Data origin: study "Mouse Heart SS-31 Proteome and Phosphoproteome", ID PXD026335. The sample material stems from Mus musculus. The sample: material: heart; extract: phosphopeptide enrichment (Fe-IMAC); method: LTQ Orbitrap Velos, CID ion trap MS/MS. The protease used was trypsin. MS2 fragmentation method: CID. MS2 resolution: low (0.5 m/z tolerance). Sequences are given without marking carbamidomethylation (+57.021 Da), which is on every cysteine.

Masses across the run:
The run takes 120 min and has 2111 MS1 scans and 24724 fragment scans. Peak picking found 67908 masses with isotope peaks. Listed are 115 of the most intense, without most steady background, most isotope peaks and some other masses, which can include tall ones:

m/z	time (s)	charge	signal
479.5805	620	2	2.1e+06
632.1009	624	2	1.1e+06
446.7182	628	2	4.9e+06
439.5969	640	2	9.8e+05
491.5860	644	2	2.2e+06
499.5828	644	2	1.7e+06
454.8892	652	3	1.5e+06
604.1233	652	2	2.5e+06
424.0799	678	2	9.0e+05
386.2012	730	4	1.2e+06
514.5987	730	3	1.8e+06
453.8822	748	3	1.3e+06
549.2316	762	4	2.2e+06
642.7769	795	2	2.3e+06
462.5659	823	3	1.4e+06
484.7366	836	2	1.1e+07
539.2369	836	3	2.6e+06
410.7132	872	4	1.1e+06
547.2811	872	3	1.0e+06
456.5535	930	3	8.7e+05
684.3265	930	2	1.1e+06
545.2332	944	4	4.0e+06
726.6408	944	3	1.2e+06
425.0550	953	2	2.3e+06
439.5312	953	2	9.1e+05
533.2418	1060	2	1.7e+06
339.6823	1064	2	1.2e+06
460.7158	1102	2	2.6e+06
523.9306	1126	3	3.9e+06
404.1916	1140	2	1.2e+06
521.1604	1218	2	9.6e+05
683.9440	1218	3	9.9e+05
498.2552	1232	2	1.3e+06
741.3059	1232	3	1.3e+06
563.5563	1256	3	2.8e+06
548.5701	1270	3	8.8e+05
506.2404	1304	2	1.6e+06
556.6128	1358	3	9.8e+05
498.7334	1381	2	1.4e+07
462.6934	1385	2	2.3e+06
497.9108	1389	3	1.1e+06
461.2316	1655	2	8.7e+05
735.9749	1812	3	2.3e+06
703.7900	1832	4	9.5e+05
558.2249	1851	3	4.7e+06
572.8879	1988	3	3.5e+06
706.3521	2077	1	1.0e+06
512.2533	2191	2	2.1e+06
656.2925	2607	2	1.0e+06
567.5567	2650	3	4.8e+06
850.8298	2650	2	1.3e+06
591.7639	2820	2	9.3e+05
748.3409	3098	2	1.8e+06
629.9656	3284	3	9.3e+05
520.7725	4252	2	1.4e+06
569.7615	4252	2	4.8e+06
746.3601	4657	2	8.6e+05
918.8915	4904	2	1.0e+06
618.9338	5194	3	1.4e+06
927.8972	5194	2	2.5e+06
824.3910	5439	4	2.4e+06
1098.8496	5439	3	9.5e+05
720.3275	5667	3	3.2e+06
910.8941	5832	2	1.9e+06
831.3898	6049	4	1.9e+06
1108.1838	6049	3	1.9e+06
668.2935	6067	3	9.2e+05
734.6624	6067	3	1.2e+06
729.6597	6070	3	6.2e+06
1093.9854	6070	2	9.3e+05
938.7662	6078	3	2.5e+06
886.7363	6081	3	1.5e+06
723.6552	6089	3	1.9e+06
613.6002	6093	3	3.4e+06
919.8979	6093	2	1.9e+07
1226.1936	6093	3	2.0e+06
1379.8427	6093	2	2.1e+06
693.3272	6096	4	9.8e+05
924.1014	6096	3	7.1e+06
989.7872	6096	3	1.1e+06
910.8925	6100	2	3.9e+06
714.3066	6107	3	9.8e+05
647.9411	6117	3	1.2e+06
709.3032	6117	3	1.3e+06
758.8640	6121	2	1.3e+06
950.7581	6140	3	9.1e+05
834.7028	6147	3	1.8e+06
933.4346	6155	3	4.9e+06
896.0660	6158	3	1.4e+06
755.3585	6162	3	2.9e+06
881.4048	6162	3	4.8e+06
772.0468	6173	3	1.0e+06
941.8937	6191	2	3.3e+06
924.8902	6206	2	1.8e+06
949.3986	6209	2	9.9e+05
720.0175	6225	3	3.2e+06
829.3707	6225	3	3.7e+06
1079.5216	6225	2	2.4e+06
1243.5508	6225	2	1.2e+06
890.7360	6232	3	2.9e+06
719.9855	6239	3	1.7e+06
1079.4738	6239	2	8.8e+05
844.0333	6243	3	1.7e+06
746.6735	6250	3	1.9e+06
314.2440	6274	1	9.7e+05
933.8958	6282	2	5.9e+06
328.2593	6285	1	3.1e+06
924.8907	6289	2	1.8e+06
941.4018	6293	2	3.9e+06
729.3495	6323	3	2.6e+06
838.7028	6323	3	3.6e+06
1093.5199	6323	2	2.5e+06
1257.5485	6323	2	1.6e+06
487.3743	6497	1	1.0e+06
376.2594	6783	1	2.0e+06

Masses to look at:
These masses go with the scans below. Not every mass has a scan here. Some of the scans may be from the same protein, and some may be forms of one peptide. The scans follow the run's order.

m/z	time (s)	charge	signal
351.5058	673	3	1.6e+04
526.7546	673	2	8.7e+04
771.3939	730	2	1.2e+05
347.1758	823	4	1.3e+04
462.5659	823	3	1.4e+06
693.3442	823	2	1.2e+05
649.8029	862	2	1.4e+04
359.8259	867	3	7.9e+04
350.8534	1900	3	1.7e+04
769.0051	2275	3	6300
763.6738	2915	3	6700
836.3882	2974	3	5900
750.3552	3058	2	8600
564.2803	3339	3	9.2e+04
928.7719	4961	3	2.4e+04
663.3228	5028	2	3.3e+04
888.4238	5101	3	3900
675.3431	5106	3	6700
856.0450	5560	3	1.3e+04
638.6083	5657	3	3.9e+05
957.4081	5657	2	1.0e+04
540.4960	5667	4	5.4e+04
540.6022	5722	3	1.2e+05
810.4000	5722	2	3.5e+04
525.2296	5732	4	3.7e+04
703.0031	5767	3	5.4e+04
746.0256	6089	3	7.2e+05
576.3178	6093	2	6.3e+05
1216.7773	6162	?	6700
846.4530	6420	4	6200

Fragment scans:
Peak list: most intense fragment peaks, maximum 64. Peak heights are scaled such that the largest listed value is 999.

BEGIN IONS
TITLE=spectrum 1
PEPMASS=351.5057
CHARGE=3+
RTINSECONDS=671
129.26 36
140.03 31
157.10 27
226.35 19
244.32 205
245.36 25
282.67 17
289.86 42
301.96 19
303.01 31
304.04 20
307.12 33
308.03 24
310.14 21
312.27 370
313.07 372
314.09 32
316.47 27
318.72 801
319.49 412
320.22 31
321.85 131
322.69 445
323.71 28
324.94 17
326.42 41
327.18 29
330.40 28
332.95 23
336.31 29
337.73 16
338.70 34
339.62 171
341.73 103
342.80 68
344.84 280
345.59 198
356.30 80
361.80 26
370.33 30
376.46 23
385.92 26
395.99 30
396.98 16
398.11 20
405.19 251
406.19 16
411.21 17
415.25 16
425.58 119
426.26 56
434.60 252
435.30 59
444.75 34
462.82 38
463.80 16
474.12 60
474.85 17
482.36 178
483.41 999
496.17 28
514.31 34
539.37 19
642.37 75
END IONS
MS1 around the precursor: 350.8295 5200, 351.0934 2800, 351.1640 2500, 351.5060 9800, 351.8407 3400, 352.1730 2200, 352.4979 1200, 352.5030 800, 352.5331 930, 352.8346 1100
Suggested sequence: SPETVKS[+79.9663]PK
Posterior probability: 99%
Other contenders: none close
Peak labels: 244.32 -> y2, 318.72 -> prec-H3PO4 3+, 321.85 -> b6 2+, 322.69 -> y8 3+, 345.59 -> prec-H2O 3+, 356.30 -> b7-H3PO4 2+, 370.33 -> y6 2+, 405.19 -> b7 2+ or b8-H3PO4 2+, 434.60 -> y7 2+ or y8-H3PO4 2+, 483.41 -> y8 2+, 514.31 -> b5, 642.37 -> b6

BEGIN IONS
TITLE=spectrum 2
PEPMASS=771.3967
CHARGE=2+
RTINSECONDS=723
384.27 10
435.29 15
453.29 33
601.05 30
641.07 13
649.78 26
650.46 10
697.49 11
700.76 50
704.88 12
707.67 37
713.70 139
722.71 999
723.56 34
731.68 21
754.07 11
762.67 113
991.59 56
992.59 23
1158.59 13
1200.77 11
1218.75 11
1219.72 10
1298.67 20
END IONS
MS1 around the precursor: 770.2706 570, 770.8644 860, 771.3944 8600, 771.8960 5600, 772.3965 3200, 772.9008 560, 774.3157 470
Suggested sequence: RVKS[+79.9663]PEPVTSHPK
Posterior probability: 70%
Other contenders: RVKSPEPVTS[+79.9663]HPK (confidence 15%); RVKSPEPVT[+79.9663]SHPK (confidence 5%)
Same sequence; the site is what is uncertain.
Peak labels, taking the likeliest candidate: 384.27 -> b3, 453.29 -> b4-H3PO4, 601.05 -> b11-H3PO4 2+, 722.71 -> prec-H3PO4 2+, 762.67 -> prec-H2O 2+, 991.59 -> y9, 992.59 -> y9 M+1, 1200.77 -> b11-H3PO4, 1298.67 -> b11

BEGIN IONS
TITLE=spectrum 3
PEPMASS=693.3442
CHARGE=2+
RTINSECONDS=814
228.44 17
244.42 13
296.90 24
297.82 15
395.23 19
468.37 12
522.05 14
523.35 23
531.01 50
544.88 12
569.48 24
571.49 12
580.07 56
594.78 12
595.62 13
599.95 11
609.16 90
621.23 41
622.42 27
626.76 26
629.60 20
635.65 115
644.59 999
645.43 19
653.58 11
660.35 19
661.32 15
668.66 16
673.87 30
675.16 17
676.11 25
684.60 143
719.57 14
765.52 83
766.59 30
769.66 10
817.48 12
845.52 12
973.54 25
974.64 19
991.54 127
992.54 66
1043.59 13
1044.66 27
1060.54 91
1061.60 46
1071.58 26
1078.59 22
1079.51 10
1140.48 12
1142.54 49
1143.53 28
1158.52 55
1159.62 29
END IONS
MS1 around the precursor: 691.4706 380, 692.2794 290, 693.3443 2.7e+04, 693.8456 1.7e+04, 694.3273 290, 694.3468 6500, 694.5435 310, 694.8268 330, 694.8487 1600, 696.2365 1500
Suggested sequence: VKS[+79.9663]PEPVTSHPK
Posterior probability: 99%
Other contenders: none close
Peak labels: 523.35 -> b5-H3PO4, 531.01 -> y10-H3PO4 2+, 569.48 -> y5, 580.07 -> y10 2+, 621.23 -> b5, 644.59 -> prec-H3PO4 2+, 684.60 -> prec-H2O 2+, 765.52 -> y7, 766.59 -> y7 M+1, 973.54 -> y9-H2O, 974.64 -> y9-H2O M+1, 991.54 -> y9, 992.54 -> y9 M+1, 1044.66 -> b10-H3PO4, 1060.54 -> y10-H3PO4, 1061.60 -> y10-H3PO4 M+1, 1142.54 -> b10, 1143.53 -> b10 M+1, 1158.52 -> y10, 1159.62 -> y10 M+1

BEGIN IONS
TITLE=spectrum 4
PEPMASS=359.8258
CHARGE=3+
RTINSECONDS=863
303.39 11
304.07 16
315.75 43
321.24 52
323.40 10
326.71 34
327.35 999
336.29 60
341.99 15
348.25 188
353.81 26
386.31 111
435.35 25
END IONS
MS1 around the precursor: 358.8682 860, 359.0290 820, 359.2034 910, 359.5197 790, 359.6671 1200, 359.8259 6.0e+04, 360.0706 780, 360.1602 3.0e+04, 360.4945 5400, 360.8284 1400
Suggested sequence: AHGS[+79.9663]FSHVR
Posterior probability: 60%
Other contenders: AHGSFS[+79.9663]HVR (confidence 30%)
Same sequence; the site is what is uncertain.
Peak labels, taking the likeliest candidate: 327.35 -> prec-H3PO4 3+, 336.29 -> y8 3+, 353.81 -> b7-H3PO4 2+, 386.31 -> y7-H3PO4 2+, 435.35 -> y7 2+

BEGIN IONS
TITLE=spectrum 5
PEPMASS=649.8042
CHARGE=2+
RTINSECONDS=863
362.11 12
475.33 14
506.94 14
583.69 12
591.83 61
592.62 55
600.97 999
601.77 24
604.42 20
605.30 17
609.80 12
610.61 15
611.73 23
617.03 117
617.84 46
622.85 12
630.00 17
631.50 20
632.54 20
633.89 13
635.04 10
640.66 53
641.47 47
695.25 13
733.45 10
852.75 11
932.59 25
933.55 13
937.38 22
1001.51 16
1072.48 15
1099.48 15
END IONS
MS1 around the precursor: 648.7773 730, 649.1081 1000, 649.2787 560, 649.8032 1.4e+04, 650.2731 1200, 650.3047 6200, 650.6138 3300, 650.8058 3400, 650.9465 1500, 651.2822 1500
Suggested sequence: KAS[+79.9663]AQEEISQK
Posterior probability: 99%
Other contenders: none close
Peak labels: 475.33 -> y4, 600.97 -> prec-H3PO4 2+, 932.59 -> y8, 933.55 -> y8 M+1, 937.38 -> b8, 1001.51 -> y9-H3PO4, 1072.48 -> y10-H3PO4

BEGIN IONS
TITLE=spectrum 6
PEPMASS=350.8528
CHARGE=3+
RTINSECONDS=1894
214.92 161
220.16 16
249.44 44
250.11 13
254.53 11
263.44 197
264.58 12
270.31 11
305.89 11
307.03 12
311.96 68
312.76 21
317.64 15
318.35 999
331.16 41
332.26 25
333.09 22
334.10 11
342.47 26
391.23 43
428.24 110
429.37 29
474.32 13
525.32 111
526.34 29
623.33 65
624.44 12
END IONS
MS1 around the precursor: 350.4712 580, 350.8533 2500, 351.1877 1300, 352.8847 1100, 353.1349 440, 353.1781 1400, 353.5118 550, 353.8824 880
Suggested sequence: LRS[+79.9663]SVPGVR
Posterior probability: 40%
Other contenders: LRSS[+79.9663]VPGVR (confidence 20%)
Same sequence; the site is what is uncertain.
Peak labels, taking the likeliest candidate: 214.92 -> y4 2+, 263.44 -> b5-H3PO4 2+, 318.35 -> prec-H3PO4 3+, 331.16 -> y3, 342.47 -> y7-H3PO4 2+, 391.23 -> y7 2+, 428.24 -> y4, 429.37 -> y4 M+1, 525.32 -> b5-H3PO4, 526.34 -> b5-H3PO4 M+1, 623.33 -> b5, 624.44 -> b5 M+1

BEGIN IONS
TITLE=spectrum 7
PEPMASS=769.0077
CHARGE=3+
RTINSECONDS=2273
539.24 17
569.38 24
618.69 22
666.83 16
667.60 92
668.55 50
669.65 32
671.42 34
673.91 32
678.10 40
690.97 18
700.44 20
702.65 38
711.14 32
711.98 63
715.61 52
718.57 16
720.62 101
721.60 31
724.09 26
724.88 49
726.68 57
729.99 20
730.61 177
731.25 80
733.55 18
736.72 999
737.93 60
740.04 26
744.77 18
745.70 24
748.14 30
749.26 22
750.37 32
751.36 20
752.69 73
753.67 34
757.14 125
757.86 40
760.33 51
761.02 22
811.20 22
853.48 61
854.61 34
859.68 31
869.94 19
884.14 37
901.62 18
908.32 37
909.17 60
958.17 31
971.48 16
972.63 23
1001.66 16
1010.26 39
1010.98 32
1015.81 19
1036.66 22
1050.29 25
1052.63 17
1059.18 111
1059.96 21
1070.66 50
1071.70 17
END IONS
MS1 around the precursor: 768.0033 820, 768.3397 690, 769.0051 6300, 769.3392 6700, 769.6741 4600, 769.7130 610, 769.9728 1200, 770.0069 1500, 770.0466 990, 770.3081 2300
Suggested sequence: TSSDVSLHGSVS[+79.9663]SQSVQM[+15.9949]SASK
Posterior probability: 50%
Other contenders: TSSDVSLHGSVSS[+79.9663]QSVQM[+15.9949]SASK (confidence 40%)
Same sequence; the site is what is uncertain.
Peak labels, taking the likeliest candidate: 667.60 -> y6 or y12 2+, 678.10 -> b14-H3PO4 2+, 736.72 -> prec-H3PO4 3+, 853.48 -> y8, 854.61 -> y8 M+1, 1059.18 -> y20 2+, 1070.66 -> b11, 1071.70 -> b11 M+1

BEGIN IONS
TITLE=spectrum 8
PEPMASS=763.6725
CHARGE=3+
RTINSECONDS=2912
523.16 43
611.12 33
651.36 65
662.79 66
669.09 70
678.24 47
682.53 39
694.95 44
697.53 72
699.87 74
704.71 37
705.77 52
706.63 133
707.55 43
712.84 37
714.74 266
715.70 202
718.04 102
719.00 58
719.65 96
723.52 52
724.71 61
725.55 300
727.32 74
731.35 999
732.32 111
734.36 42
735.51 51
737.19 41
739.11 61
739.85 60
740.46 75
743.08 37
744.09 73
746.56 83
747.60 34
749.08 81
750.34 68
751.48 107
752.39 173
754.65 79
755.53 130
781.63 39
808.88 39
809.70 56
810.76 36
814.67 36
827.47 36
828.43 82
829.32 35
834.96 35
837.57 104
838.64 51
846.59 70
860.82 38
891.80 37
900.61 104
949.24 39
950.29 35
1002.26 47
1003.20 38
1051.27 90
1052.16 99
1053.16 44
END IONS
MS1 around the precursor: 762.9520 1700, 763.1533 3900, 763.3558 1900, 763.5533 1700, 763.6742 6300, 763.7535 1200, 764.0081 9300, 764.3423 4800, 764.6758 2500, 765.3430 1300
Suggested sequence: TSSDVSLHGSVS[+79.9663]SQSVQMSASK
Posterior probability: 35%
Other contenders: TSSDVSLHGS[+79.9663]VSSQSVQMSASK (confidence 30%); TSSDVSLHGSVSS[+79.9663]QSVQMSASK (confidence 20%)
Same sequence; the site is what is uncertain.
Peak labels, taking the likeliest candidate: 523.16 -> y5, 651.36 -> y6, 718.04 -> b14-H2O 2+, 731.35 -> prec-H3PO4 3+, 750.34 -> y7, 751.48 -> y15-H3PO4 2+, 827.47 -> b8, 834.96 -> b17-H3PO4 2+, 837.57 -> y8, 838.64 -> y8 M+1, 900.61 -> y17 2+ or b18-H3PO4 2+, 1051.27 -> y20 2+

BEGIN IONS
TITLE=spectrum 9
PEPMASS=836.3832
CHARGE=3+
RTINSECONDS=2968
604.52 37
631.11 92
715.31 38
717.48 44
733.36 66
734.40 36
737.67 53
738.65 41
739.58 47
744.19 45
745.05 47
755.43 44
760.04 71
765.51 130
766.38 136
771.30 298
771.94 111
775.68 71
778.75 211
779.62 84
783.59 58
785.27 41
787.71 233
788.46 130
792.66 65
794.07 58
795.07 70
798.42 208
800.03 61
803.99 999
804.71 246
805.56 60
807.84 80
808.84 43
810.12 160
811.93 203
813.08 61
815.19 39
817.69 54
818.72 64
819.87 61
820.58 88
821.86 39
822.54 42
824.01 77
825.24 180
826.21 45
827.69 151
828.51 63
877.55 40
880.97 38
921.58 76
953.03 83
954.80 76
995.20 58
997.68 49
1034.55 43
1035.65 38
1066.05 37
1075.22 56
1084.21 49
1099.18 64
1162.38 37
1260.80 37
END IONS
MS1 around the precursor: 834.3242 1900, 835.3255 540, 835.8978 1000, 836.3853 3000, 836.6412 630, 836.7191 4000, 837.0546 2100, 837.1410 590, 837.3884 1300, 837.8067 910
Suggested sequence: LVKEES[+79.9663]ARSS[+79.9663]PELTSESLTQR
Posterior probability: 55%
Other contenders: LVKEESARS[+79.9663]S[+79.9663]PELTSESLTQR (confidence 30%); LVKEES[+79.9663]ARS[+79.9663]SPELTSESLTQR (confidence 10%)
Same sequence; the site is what is uncertain.
Peak labels, taking the likeliest candidate: 604.52 -> y5, 631.11 -> y11 2+, 739.58 -> b7-H3PO4, 745.05 -> b13-H3PO4 2+, 766.38 -> b6, 778.75 -> b20 3+, 803.99 -> prec-H3PO4 3+, 820.58 -> y7, 921.58 -> y8, 1034.55 -> y9, 1084.21 -> y18 2+, 1260.80 -> y11

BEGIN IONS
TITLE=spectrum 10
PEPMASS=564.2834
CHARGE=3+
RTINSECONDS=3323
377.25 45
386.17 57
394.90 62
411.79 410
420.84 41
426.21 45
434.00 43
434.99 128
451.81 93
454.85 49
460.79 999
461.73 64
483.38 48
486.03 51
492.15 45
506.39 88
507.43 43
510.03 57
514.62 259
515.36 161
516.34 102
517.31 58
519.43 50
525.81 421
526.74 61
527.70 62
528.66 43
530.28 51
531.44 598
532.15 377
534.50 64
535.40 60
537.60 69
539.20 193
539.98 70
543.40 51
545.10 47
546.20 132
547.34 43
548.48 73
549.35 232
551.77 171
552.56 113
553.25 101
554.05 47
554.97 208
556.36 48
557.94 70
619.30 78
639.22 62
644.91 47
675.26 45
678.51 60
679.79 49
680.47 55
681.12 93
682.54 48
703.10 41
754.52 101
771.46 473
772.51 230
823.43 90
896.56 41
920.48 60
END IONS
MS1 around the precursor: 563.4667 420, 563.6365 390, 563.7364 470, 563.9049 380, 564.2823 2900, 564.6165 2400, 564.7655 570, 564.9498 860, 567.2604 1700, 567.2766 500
Suggested sequence: YPRPASVPPSPSLS[+79.9663]R
Posterior probability: 45%
Other contenders: YPRPASVPPSPS[+79.9663]LSR (confidence 35%); YPRPASVPPS[+79.9663]PSLSR (confidence 15%)
Same sequence; the site is what is uncertain.
Peak labels, taking the likeliest candidate: 411.79 -> y8-H3PO4 2+ or y7 2+, 434.99 -> b8 2+, 451.81 -> y8-H2O 2+, 460.79 -> y8 2+, 531.44 -> prec-H3PO4 3+, 771.46 -> b7, 772.51 -> b7 M+1, 823.43 -> y7, 920.48 -> y8

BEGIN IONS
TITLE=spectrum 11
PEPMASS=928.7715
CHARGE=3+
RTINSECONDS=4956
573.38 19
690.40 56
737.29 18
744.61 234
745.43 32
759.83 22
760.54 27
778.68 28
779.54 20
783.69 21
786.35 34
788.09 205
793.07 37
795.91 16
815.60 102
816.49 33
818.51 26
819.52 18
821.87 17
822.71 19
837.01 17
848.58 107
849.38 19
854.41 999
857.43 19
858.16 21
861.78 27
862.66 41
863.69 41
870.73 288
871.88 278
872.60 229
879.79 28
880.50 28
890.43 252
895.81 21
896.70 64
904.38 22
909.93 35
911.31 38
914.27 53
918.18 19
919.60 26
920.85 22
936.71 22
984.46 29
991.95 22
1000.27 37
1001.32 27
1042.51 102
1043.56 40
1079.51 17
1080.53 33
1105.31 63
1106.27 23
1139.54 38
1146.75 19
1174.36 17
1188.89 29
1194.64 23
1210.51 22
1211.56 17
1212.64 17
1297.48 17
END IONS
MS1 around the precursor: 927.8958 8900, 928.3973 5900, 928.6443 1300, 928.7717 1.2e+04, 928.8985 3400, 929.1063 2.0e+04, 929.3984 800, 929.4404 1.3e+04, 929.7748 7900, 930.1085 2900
Suggested sequence: [-17.0265]-QIPSS[+79.9663]PLQQPASPNHPGDSPLPTEAR
Posterior probability: 75%
Other contenders: [-17.0265]-QIPS[+79.9663]SPLQQPASPNHPGDSPLPTEAR (confidence 15%)
Same sequence; the site is what is uncertain.
Peak labels, taking the likeliest candidate: 744.61 -> y14 2+, 786.35 -> b7, 788.09 -> y15 2+, 854.41 -> y24 3+, 1042.51 -> y10 or b9, 1210.51 -> b11, 1211.56 -> b11 M+1

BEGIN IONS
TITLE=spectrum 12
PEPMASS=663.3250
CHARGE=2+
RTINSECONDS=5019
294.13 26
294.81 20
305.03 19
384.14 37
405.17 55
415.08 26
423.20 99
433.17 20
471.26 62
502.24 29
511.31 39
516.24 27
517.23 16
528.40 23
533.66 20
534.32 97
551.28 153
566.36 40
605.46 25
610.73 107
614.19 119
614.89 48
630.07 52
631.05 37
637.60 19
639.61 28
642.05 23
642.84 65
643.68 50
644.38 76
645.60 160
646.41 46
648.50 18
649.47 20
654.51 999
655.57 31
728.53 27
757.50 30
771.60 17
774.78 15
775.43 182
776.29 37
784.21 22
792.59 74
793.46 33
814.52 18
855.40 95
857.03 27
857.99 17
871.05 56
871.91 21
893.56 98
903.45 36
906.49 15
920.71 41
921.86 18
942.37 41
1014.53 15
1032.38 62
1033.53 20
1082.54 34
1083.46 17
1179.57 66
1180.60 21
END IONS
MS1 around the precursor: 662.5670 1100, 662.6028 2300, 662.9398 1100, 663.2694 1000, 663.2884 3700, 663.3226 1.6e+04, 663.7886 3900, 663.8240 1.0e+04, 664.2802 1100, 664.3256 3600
Suggested sequence: [+42.0106]-FDQTQIQEFK
Posterior probability: 90%
Other contenders: none close
Peak labels: 294.13 -> y2, 415.08 -> b3-H2O, 423.20 -> y3, 511.31 -> y8 2+, 516.24 -> b4-H2O, 534.32 -> b4, 551.28 -> y4, 644.38 -> b5-H2O, 654.51 -> prec-H2O 2+, 757.50 -> b6-H2O, 775.43 -> b6, 776.29 -> b6 M+1, 792.59 -> y6, 793.46 -> y6 M+1, 893.56 -> y7, 903.45 -> b7, 1032.38 -> b8, 1033.53 -> b8 M+1, 1179.57 -> b9, 1180.60 -> b9 M+1

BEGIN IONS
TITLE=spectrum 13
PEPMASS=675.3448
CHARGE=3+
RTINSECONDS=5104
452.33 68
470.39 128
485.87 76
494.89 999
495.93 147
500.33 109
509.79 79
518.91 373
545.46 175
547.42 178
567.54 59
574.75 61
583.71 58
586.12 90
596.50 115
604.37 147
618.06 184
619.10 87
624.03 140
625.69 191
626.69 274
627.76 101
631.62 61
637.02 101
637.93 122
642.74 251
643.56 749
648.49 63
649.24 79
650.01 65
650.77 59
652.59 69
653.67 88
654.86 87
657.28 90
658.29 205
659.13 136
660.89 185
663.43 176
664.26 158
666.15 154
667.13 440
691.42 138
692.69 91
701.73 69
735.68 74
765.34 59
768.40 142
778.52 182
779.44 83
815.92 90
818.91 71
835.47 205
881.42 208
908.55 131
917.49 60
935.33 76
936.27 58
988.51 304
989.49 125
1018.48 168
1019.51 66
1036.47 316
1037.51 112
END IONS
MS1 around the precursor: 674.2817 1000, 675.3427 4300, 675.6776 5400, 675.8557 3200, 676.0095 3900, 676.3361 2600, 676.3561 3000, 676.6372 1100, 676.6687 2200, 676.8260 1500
Suggested sequence: KGLAS[+79.9663]PTSITPISSPLCSK
Posterior probability: 75%
Other contenders: KGLASPTS[+79.9663]ITPISSPLCSK (confidence 5%); KGLASPT[+79.9663]SITPISSPLCSK (confidence 5%)
Same sequence; the site is what is uncertain.
Peak labels, taking the likeliest candidate: 494.89 -> y9 2+, 509.79 -> b10-H2O 2+, 518.91 -> b10 2+, 545.46 -> y10 2+, 567.54 -> b11 2+, 574.75 -> b12-H3PO4 2+, 604.37 -> y5, 624.03 -> b12 2+, 642.74 -> prec-H3PO4 3+, 667.13 -> b13 2+, 691.42 -> y6, 778.52 -> y7, 779.44 -> y7 M+1, 815.92 -> b16 2+, 917.49 -> b9-H2O, 935.33 -> b9, 936.27 -> b9 M+1, 988.51 -> y9, 989.49 -> y9 M+1, 1036.47 -> b10, 1037.51 -> b10 M+1

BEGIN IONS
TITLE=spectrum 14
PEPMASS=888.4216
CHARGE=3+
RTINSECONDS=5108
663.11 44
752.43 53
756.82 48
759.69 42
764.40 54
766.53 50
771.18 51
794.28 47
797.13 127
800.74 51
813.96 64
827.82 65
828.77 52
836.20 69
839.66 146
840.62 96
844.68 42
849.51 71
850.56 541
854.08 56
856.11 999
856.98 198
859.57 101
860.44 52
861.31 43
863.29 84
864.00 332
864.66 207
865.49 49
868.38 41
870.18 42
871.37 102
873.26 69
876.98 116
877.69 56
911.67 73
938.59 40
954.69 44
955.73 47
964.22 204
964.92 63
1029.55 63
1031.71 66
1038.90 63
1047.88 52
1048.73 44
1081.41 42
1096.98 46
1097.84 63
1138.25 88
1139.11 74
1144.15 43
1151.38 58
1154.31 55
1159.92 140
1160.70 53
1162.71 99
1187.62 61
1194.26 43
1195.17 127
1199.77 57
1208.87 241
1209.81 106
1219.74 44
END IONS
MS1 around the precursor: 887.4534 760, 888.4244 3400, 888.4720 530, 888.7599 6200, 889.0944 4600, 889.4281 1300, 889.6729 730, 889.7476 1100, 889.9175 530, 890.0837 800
Suggested sequence: KLGGDVS[+79.9663]PTQIDVSQFGSFKEDTK
Posterior probability: 50%
Other contenders: none close
Peak labels: 856.11 -> prec-H3PO4 3+, 876.98 -> b16 2+, 964.22 -> y17 2+, 1159.92 -> b22-H3PO4 2+, 1162.71 -> y22-H3PO4 2+, 1208.87 -> b22 2+

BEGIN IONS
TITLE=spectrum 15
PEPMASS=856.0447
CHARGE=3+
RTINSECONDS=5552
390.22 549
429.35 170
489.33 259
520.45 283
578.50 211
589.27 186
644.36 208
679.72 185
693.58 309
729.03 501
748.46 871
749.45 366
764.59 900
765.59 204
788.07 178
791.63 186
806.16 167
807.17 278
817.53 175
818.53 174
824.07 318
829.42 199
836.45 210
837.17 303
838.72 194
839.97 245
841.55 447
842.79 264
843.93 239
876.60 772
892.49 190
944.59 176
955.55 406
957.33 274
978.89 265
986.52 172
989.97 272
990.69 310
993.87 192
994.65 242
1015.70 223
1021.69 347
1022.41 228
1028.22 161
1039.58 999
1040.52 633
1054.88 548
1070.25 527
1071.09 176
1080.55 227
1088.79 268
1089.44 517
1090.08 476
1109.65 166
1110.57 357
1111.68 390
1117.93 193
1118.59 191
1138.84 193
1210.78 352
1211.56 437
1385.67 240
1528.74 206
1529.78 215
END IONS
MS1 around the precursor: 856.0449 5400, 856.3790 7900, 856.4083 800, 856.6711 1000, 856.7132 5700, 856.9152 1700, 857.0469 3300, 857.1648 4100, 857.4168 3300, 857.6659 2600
Suggested sequence: TLTIS[+79.9663]QCSLADDAAYQCVVGGEK
Posterior probability: 40%
Other contenders: TLTISQCS[+79.9663]LADDAAYQCVVGGEK (confidence 30%); T[+79.9663]LTISQCSLADDAAYQCVVGGEK (confidence 10%); TLT[+79.9663]ISQCSLADDAAYQCVVGGEK (confidence 10%)
Same sequence; the site is what is uncertain.
Peak labels, taking the likeliest candidate: 390.22 -> y4, 429.35 -> b4, 489.33 -> y5, 520.45 -> y9 2+, 644.36 -> b12-H3PO4 2+, 693.58 -> b12 2+, 729.03 -> b13 2+, 748.46 -> y7, 749.45 -> y7 M+1, 764.59 -> b14 2+, 837.17 -> b15-H2O 2+, 876.60 -> y8, 989.97 -> b17 2+, 990.69 -> b18-H3PO4 2+, 1039.58 -> y9, 1040.52 -> y9 M+1, 1089.44 -> b19 2+, 1110.57 -> y10, 1210.78 -> b22 2+, 1385.67 -> b12

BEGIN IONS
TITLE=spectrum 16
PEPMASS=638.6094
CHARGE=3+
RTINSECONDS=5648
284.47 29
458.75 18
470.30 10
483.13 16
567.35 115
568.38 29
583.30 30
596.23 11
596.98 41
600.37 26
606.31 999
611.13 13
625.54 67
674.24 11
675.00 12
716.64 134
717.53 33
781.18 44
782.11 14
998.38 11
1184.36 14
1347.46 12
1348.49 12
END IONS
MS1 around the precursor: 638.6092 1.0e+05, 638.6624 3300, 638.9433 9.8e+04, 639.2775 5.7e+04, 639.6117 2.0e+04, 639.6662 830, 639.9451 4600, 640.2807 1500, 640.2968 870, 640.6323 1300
Suggested sequence: S[+79.9663]WEPFRDWYPAHSR
Posterior probability: 90%
Other contenders: none close
Peak labels: 284.47 -> y5 2+, 470.30 -> y4, 483.13 -> b3, 567.35 -> y5, 568.38 -> y5 M+1, 583.30 -> y13 3+, 606.31 -> prec-H3PO4 3+, 625.54 -> b9-H3PO4 2+, 716.64 -> y11 2+, 781.18 -> y12 2+, 998.38 -> b7, 1347.46 -> b9, 1348.49 -> b9 M+1

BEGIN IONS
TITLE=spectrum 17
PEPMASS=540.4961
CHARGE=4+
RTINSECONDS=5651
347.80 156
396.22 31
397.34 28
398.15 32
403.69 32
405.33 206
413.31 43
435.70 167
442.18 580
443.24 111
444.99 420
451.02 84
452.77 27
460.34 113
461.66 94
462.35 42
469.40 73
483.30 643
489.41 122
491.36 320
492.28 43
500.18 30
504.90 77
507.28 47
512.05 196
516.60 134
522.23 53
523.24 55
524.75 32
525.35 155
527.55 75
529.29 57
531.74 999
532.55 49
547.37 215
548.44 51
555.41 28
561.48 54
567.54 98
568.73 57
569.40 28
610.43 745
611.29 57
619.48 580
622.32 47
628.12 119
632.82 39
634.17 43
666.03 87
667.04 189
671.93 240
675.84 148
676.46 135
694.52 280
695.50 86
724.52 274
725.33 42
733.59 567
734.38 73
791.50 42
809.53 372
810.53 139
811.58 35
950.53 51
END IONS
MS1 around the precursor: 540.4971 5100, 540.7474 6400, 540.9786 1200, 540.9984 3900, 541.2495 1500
Suggested sequence: RTS[+79.9663]DSHEDAGTLDFSSLLK
Posterior probability: 45%
Other contenders: RTSDS[+79.9663]HEDAGTLDFSSLLK (confidence 25%); RT[+79.9663]SDSHEDAGTLDFSSLLK (confidence 25%)
Same sequence; the site is what is uncertain.
Peak labels, taking the likeliest candidate: 347.80 -> y6 2+, 398.15 -> b7-H3PO4 2+, 405.33 -> y7 2+, 442.18 -> b4-H3PO4, 443.24 -> b4-H3PO4 M+1, 451.02 -> b12 3+, 460.34 -> y4, 489.41 -> b13 3+, 491.36 -> b9-H3PO4 2+, 522.23 -> b4-H2O, 523.24 -> b4-NH3, 547.37 -> y5, 548.44 -> y5 M+1, 567.54 -> b15 3+ or y11-H2O 2+, 619.48 -> b11 2+, 667.04 -> b12-H2O 2+, 671.93 -> b18 3+, 675.84 -> b12 2+, 694.52 -> y6, 695.50 -> y6 M+1, 724.52 -> b13-H2O 2+, 733.59 -> b13 2+, 791.50 -> y7-H2O, 809.53 -> y7, 950.53 -> b17 2+

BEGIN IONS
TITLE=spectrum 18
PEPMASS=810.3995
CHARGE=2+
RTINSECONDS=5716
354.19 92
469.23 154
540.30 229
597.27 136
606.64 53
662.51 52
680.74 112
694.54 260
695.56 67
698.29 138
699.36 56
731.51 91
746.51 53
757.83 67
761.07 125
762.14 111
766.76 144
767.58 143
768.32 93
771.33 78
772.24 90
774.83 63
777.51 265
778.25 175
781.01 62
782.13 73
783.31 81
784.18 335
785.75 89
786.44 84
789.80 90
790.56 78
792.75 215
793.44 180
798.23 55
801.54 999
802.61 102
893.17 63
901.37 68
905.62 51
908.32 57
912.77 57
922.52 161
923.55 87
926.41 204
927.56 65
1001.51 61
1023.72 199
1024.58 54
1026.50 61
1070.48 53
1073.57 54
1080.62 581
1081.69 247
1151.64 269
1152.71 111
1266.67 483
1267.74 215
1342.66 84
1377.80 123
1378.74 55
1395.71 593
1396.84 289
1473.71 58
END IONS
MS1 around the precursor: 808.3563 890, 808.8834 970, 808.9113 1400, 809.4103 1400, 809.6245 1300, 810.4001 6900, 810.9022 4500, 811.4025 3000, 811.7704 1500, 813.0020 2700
Suggested sequence: SHEDAGTLDFSSLLK
Posterior probability: 99%
Other contenders: none close
Peak labels: 354.19 -> b3, 469.23 -> b4, 540.30 -> b5, 597.27 -> b6, 694.54 -> y6, 695.56 -> y6 M+1, 698.29 -> b7, 699.36 -> b7 M+1, 793.44 -> b8-H2O, 801.54 -> prec-H2O 2+, 905.62 -> y8-NH3, 908.32 -> b9-H2O, 922.52 -> y8, 923.55 -> y8 M+1, 926.41 -> b9, 927.56 -> b9 M+1, 1023.72 -> y9, 1024.58 -> y9 M+1, 1073.57 -> b10, 1080.62 -> y10, 1081.69 -> y10 M+1, 1151.64 -> y11, 1152.71 -> y11 M+1, 1266.67 -> y12, 1267.74 -> y12 M+1, 1342.66 -> b13-H2O, 1377.80 -> y13-H2O, 1395.71 -> y13, 1396.84 -> y13 M+1, 1473.71 -> b14

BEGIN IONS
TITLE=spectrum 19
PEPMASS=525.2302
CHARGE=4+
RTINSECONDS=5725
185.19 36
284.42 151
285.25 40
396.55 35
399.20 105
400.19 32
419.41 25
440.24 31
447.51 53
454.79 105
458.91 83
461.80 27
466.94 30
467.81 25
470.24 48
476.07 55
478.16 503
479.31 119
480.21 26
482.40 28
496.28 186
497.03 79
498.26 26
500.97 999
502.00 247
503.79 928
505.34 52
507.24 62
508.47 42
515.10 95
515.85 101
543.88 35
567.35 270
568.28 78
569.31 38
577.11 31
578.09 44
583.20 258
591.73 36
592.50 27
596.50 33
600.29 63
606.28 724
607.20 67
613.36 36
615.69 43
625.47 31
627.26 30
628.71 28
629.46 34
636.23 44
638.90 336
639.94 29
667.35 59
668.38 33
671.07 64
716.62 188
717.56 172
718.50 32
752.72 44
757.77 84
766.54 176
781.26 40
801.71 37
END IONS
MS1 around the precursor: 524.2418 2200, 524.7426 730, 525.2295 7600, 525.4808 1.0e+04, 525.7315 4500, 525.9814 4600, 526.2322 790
Against scan 16, the neutral mass is about 184.09 Da heavier. Recurring here: scan 16's y4, y5, y5 2+ and y11 2+. Moved by the same mass: scan 16's b3 to 667.35 (b5 here).
Suggested sequence: S[+79.9663]PSWEPFRDWYPAHSR
Posterior probability: 60%
Other contenders: SPS[+79.9663]WEPFRDWYPAHSR (confidence 35%)
Same sequence; the site is what is uncertain.
Peak labels, taking the likeliest candidate: 284.42 -> y5 2+, 399.20 -> y3, 400.19 -> y3 M+1, 440.24 -> b4-H3PO4, 458.91 -> y7 2+, 470.24 -> y4, 478.16 -> y11 3+, 500.97 -> prec-H3PO4 4+, 567.35 -> y5, 568.28 -> y5 M+1, 667.35 -> b5, 668.38 -> b5 M+1, 716.62 -> y11 2+, 757.77 -> b11-NH3 2+ or b11-H2O 2+, 766.54 -> b11 2+

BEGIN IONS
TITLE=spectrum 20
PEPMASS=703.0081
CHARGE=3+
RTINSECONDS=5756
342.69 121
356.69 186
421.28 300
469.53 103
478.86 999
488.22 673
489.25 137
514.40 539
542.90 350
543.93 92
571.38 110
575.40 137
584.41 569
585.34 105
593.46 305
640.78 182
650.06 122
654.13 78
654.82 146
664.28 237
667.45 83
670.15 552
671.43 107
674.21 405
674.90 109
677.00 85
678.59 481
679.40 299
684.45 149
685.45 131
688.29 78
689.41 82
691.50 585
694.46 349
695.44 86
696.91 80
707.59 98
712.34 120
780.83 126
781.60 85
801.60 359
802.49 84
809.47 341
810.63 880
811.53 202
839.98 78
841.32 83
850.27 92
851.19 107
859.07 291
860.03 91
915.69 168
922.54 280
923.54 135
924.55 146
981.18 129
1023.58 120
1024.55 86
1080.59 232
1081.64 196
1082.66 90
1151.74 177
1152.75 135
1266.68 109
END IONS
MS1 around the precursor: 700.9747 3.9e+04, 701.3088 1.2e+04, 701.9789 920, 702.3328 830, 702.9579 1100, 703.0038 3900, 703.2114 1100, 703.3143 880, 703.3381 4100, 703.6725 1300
Compared with scan 18, this peptide measures about 487.22 Da heavier. The peaks in common include that scan's y6, y8, y9, y10, y11 and y12. Moved by the same mass: scan 18's b3 to 841.32 (b7 here).
Suggested sequence: [+27.9949]-RTSDSHEDAGTLDFSSLLK
Posterior probability: 90%
Other contenders: none close
Peak labels: 356.69 -> b6 2+, 421.28 -> b7 2+, 478.86 -> b8 2+, 488.22 -> b4, 489.25 -> b4 M+1, 514.40 -> b9 2+, 542.90 -> b10 2+, 575.40 -> b5, 584.41 -> b11-H2O 2+, 593.46 -> b11 2+, 640.78 -> b12-H2O 2+, 650.06 -> b12 2+, 694.46 -> y6, 695.44 -> y6 M+1, 707.59 -> b13 2+, 712.34 -> b6, 780.83 -> b14 2+, 809.47 -> y7, 810.63 -> y15 2+, 841.32 -> b7, 859.07 -> b16-H2O 2+ or y16-H2O 2+, 922.54 -> y8, 923.54 -> y8 M+1, 924.55 -> b17 2+, 981.18 -> b18 2+, 1023.58 -> y9, 1024.55 -> y9 M+1, 1080.59 -> y10, 1081.64 -> y10 M+1, 1151.74 -> y11, 1152.75 -> y11 M+1, 1266.68 -> y12

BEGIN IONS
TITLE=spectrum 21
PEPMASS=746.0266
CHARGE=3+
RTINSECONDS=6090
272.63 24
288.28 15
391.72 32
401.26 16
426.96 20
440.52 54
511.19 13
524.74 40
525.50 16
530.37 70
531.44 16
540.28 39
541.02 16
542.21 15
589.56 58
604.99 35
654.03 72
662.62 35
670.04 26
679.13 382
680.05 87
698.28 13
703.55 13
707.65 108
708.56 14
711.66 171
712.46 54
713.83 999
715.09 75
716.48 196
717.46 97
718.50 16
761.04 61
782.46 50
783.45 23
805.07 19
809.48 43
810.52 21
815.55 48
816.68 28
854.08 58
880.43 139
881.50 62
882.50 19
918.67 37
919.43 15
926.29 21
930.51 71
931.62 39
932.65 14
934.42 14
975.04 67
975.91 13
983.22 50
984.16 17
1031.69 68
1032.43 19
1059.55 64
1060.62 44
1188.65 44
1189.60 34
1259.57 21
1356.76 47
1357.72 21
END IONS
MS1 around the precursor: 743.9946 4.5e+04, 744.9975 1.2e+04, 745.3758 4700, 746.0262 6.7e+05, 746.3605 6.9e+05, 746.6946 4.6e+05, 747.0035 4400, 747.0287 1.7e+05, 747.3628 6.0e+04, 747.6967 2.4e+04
Suggested sequence: RDS[+79.9663]KLEAPAEEDVWEILR
Posterior probability: 99%
Other contenders: none close
Peak labels: 288.28 -> y2, 391.72 -> b7-H3PO4 2+, 440.52 -> b8-H3PO4 2+, 524.74 -> b9 2+, 530.37 -> y4, 531.44 -> y4 M+1, 540.28 -> b10-H3PO4 2+, 604.99 -> b11-H3PO4 2+, 654.03 -> b11 2+, 662.62 -> b12-H3PO4 2+, 679.13 -> y11 2+, 711.66 -> b12 2+ or b13-H3PO4 2+, 713.83 -> prec-H3PO4 3+, 716.48 -> y5, 717.46 -> y5 M+1, 761.04 -> b13 2+, 782.46 -> b7-H3PO4, 783.45 -> b7-H3PO4 M+1, 809.48 -> b6, 810.52 -> b6 M+1, 815.55 -> y6, 816.68 -> y6 M+1, 854.08 -> b14 2+, 880.43 -> b7, 881.50 -> b7 M+1, 918.67 -> b15 2+, 930.51 -> y7, 931.62 -> y7 M+1, 975.04 -> b16 2+, 1059.55 -> y8, 1060.62 -> y8 M+1, 1188.65 -> y9, 1189.60 -> y9 M+1, 1259.57 -> y10, 1356.76 -> y11, 1357.72 -> y11 M+1

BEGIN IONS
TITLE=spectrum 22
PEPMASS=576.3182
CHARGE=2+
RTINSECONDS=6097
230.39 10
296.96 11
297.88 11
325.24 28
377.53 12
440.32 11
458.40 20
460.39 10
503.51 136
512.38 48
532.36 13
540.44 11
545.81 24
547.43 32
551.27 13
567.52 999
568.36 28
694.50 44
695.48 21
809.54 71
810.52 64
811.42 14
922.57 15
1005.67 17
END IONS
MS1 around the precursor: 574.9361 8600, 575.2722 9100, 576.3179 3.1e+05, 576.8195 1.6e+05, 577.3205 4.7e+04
Suggested sequence: AGTLDFSSLLK
Posterior probability: 99%
Other contenders: none close
Peak labels: 325.24 -> b4-H2O, 440.32 -> b5-H2O, 458.40 -> b5, 460.39 -> y4, 503.51 -> y9-H2O 2+, 512.38 -> y9 2+, 547.43 -> y5, 567.52 -> prec-H2O 2+, 694.50 -> y6, 695.48 -> y6 M+1, 809.54 -> y7

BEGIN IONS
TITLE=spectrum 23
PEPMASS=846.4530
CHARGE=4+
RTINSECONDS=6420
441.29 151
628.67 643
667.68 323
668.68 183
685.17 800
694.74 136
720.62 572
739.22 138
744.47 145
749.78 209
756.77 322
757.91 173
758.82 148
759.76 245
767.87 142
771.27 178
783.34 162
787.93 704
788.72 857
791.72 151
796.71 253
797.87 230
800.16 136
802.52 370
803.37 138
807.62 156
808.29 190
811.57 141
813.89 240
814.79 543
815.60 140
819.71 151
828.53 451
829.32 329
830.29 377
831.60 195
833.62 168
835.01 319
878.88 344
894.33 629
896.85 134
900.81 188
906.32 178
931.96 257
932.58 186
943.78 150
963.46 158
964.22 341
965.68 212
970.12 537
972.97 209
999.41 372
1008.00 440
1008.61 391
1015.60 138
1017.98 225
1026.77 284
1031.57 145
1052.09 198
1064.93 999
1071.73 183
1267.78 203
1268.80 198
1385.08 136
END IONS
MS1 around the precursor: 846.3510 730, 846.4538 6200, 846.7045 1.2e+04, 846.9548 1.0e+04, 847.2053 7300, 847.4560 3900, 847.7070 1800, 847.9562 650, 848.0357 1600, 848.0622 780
Suggested sequence: AAQVALLYLQELAEELSTALPAPPLSGPKS[+79.9663]PK
Posterior probability: 65%
Other contenders: AAQVALLYLQELAEELSTALPAPPLS[+79.9663]GPKSPK (confidence 15%); PKTVQLLLDFMLDVLLMPYGYVLNESQSR (confidence 10%)
Peak labels, taking the likeliest candidate: 441.29 -> b5 or y4-H3PO4, 720.62 -> y14 2+, 814.79 -> y16 2+, 830.29 -> b8, 878.88 -> b16 2+, 906.32 -> y25 3+, 1008.00 -> b19 2+, 1064.93 -> b20 2+, 1071.73 -> b10

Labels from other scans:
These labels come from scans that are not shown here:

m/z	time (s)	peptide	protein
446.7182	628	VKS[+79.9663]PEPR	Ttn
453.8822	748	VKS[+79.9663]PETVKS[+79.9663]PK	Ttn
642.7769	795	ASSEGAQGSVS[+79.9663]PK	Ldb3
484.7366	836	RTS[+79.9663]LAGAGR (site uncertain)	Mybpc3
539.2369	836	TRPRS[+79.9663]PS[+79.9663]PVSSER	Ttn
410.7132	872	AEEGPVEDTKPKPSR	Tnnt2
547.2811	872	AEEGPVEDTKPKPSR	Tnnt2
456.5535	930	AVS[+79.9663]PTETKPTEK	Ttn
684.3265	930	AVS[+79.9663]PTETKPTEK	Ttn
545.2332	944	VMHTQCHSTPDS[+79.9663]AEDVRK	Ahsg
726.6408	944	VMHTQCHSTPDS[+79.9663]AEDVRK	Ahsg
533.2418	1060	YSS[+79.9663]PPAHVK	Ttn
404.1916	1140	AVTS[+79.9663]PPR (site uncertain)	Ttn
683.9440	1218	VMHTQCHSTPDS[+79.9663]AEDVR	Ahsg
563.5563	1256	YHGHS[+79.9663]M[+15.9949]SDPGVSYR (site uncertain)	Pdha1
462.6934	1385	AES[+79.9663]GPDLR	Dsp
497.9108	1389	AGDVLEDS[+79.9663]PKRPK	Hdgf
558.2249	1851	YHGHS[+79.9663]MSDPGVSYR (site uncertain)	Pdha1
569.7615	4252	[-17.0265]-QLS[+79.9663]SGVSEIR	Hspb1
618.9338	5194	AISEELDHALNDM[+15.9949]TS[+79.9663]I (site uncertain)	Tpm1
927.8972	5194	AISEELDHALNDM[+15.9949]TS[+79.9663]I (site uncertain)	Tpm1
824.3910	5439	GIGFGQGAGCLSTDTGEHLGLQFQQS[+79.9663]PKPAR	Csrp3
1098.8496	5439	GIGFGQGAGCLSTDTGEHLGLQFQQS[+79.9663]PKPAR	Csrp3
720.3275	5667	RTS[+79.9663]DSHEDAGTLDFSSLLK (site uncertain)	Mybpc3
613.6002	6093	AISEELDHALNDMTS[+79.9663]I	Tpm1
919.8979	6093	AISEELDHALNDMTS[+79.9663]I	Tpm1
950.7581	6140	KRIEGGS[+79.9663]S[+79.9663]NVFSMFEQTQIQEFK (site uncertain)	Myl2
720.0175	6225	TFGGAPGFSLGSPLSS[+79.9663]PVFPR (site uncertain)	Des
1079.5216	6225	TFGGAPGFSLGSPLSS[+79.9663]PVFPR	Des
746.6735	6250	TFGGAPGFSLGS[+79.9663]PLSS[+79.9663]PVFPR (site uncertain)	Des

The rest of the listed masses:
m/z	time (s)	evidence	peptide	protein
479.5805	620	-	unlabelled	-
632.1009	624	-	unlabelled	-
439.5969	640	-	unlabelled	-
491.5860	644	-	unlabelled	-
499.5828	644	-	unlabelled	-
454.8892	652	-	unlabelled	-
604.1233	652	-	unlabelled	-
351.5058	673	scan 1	SPETVKS[+79.9663]PK	Ttn
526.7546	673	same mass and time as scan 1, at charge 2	SPETVKS[+79.9663]PK	Ttn
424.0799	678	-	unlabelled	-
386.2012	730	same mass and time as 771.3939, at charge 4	RVKS[+79.9663]PEPVTSHPK (site uncertain)	Ttn
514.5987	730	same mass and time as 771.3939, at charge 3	RVKS[+79.9663]PEPVTSHPK (site uncertain)	Ttn
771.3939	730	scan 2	RVKS[+79.9663]PEPVTSHPK (site uncertain)	Ttn
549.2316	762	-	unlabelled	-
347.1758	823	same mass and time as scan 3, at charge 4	VKS[+79.9663]PEPVTSHPK	Ttn
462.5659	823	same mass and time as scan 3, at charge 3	VKS[+79.9663]PEPVTSHPK	Ttn
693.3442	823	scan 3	VKS[+79.9663]PEPVTSHPK	Ttn
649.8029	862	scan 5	KAS[+79.9663]AQEEISQK	Ttn
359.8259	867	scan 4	AHGS[+79.9663]FSHVR (site uncertain)	Ehbp1l1
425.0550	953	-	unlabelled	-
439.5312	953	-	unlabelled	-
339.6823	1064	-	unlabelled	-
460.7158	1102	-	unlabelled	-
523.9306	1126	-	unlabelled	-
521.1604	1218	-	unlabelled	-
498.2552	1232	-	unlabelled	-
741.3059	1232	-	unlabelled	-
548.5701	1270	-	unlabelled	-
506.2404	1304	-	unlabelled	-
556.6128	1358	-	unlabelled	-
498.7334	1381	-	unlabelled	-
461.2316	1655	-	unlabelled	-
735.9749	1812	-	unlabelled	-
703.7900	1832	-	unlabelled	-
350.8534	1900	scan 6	LRS[+79.9663]SVPGVR (only a guess)	Vim, if the peptide is right
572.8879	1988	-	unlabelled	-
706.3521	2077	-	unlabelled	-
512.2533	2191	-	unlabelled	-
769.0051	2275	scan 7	TSSDVSLHGSVS[+79.9663]SQSVQM[+15.9949]SASK (site uncertain)	Ttn
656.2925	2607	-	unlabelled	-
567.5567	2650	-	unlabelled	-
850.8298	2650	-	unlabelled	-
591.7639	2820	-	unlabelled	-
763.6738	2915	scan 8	TSSDVSLHGSVS[+79.9663]SQSVQMSASK (site uncertain)	Ttn
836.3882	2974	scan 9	LVKEES[+79.9663]ARSS[+79.9663]PELTSESLTQR (site uncertain)	Svil
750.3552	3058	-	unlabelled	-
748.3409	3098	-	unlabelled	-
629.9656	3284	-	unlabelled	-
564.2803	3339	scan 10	YPRPASVPPSPSLS[+79.9663]R (site uncertain)	Gys1
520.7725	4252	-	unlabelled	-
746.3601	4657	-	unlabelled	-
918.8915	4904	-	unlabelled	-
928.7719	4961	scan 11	[-17.0265]-QIPSS[+79.9663]PLQQPASPNHPGDSPLPTEAR (site uncertain)	Svil
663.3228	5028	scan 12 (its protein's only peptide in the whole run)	[+42.0106]-FDQTQIQEFK	Myl11 (rests on one peptide)
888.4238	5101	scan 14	KLGGDVS[+79.9663]PTQIDVSQFGSFKEDTK (uncertain)	Map1b, if the peptide is right
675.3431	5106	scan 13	KGLAS[+79.9663]PTSITPISSPLCSK (site uncertain)	Svil
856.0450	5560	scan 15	TLTIS[+79.9663]QCSLADDAAYQCVVGGEK (site uncertain)	Mybpc3
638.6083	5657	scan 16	S[+79.9663]WEPFRDWYPAHSR	Hspb1
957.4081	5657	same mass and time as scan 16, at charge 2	S[+79.9663]WEPFRDWYPAHSR	Hspb1
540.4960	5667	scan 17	RTS[+79.9663]DSHEDAGTLDFSSLLK (site uncertain)	Mybpc3
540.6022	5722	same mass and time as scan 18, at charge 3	SHEDAGTLDFSSLLK	Mybpc3
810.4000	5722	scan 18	SHEDAGTLDFSSLLK	Mybpc3
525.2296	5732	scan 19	S[+79.9663]PSWEPFRDWYPAHSR (site uncertain)	Hspb1
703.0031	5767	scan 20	[+27.9949]-RTSDSHEDAGTLDFSSLLK	Mybpc3
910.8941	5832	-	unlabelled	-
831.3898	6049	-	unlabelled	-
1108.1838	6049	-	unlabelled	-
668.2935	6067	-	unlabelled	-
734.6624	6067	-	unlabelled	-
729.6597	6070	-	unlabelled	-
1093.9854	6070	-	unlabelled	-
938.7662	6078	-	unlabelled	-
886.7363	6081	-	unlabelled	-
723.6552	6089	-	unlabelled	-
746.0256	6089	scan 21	RDS[+79.9663]KLEAPAEEDVWEILR	Mybpc3
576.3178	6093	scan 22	AGTLDFSSLLK	Mybpc3
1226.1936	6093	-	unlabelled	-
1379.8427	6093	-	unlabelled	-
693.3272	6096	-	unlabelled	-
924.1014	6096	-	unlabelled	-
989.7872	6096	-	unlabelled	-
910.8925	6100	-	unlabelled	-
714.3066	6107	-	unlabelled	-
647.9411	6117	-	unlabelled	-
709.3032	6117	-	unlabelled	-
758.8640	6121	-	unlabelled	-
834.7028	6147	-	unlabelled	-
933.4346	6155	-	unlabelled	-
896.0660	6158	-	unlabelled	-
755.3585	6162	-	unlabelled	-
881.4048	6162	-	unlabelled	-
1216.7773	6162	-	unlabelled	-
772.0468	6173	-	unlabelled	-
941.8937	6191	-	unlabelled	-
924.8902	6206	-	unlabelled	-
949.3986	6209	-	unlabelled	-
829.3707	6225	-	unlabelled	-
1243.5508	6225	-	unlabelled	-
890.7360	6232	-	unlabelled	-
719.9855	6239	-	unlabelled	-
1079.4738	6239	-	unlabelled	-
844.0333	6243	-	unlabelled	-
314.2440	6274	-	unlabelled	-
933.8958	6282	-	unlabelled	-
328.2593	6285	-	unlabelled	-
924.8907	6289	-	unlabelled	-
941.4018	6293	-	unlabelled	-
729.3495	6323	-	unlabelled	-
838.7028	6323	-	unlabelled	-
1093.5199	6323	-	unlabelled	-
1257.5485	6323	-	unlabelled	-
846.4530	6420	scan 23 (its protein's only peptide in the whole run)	AAQVALLYLQELAEELSTALPAPPLSGPKS[+79.9663]PK (uncertain)	Gtf3c2, if the peptide is right (rests on one peptide)
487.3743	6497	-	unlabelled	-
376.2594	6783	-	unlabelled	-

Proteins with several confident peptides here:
- Scans 1, 2, 3, 5, 7 and 8: 5 peptides of Titin (Ttn, A2ASS6). These scans cover residues 34464-34485, 34754-34764 and 35027-35048 of its 35213 residues.
- Scans 9, 11 and 13: 3 peptides of Supervillin (Svil, Q8K4L3). These scans cover residues 230-255, 291-311 and 1177-1195 of its 2170 residues.
- Scans 15, 17, 18, 20, 21 and 22: 5 peptides of Myosin-binding protein C, cardiac-type (Mybpc3, Q3UIK0). These scans cover residues 288-306, 313-330 and 424-446 of its 1278 residues.
- Scans 16 and 19: 2 peptides of Heat shock protein beta-1 (Hspb1, P14602). These scans cover residues 13-28 of its 209 residues.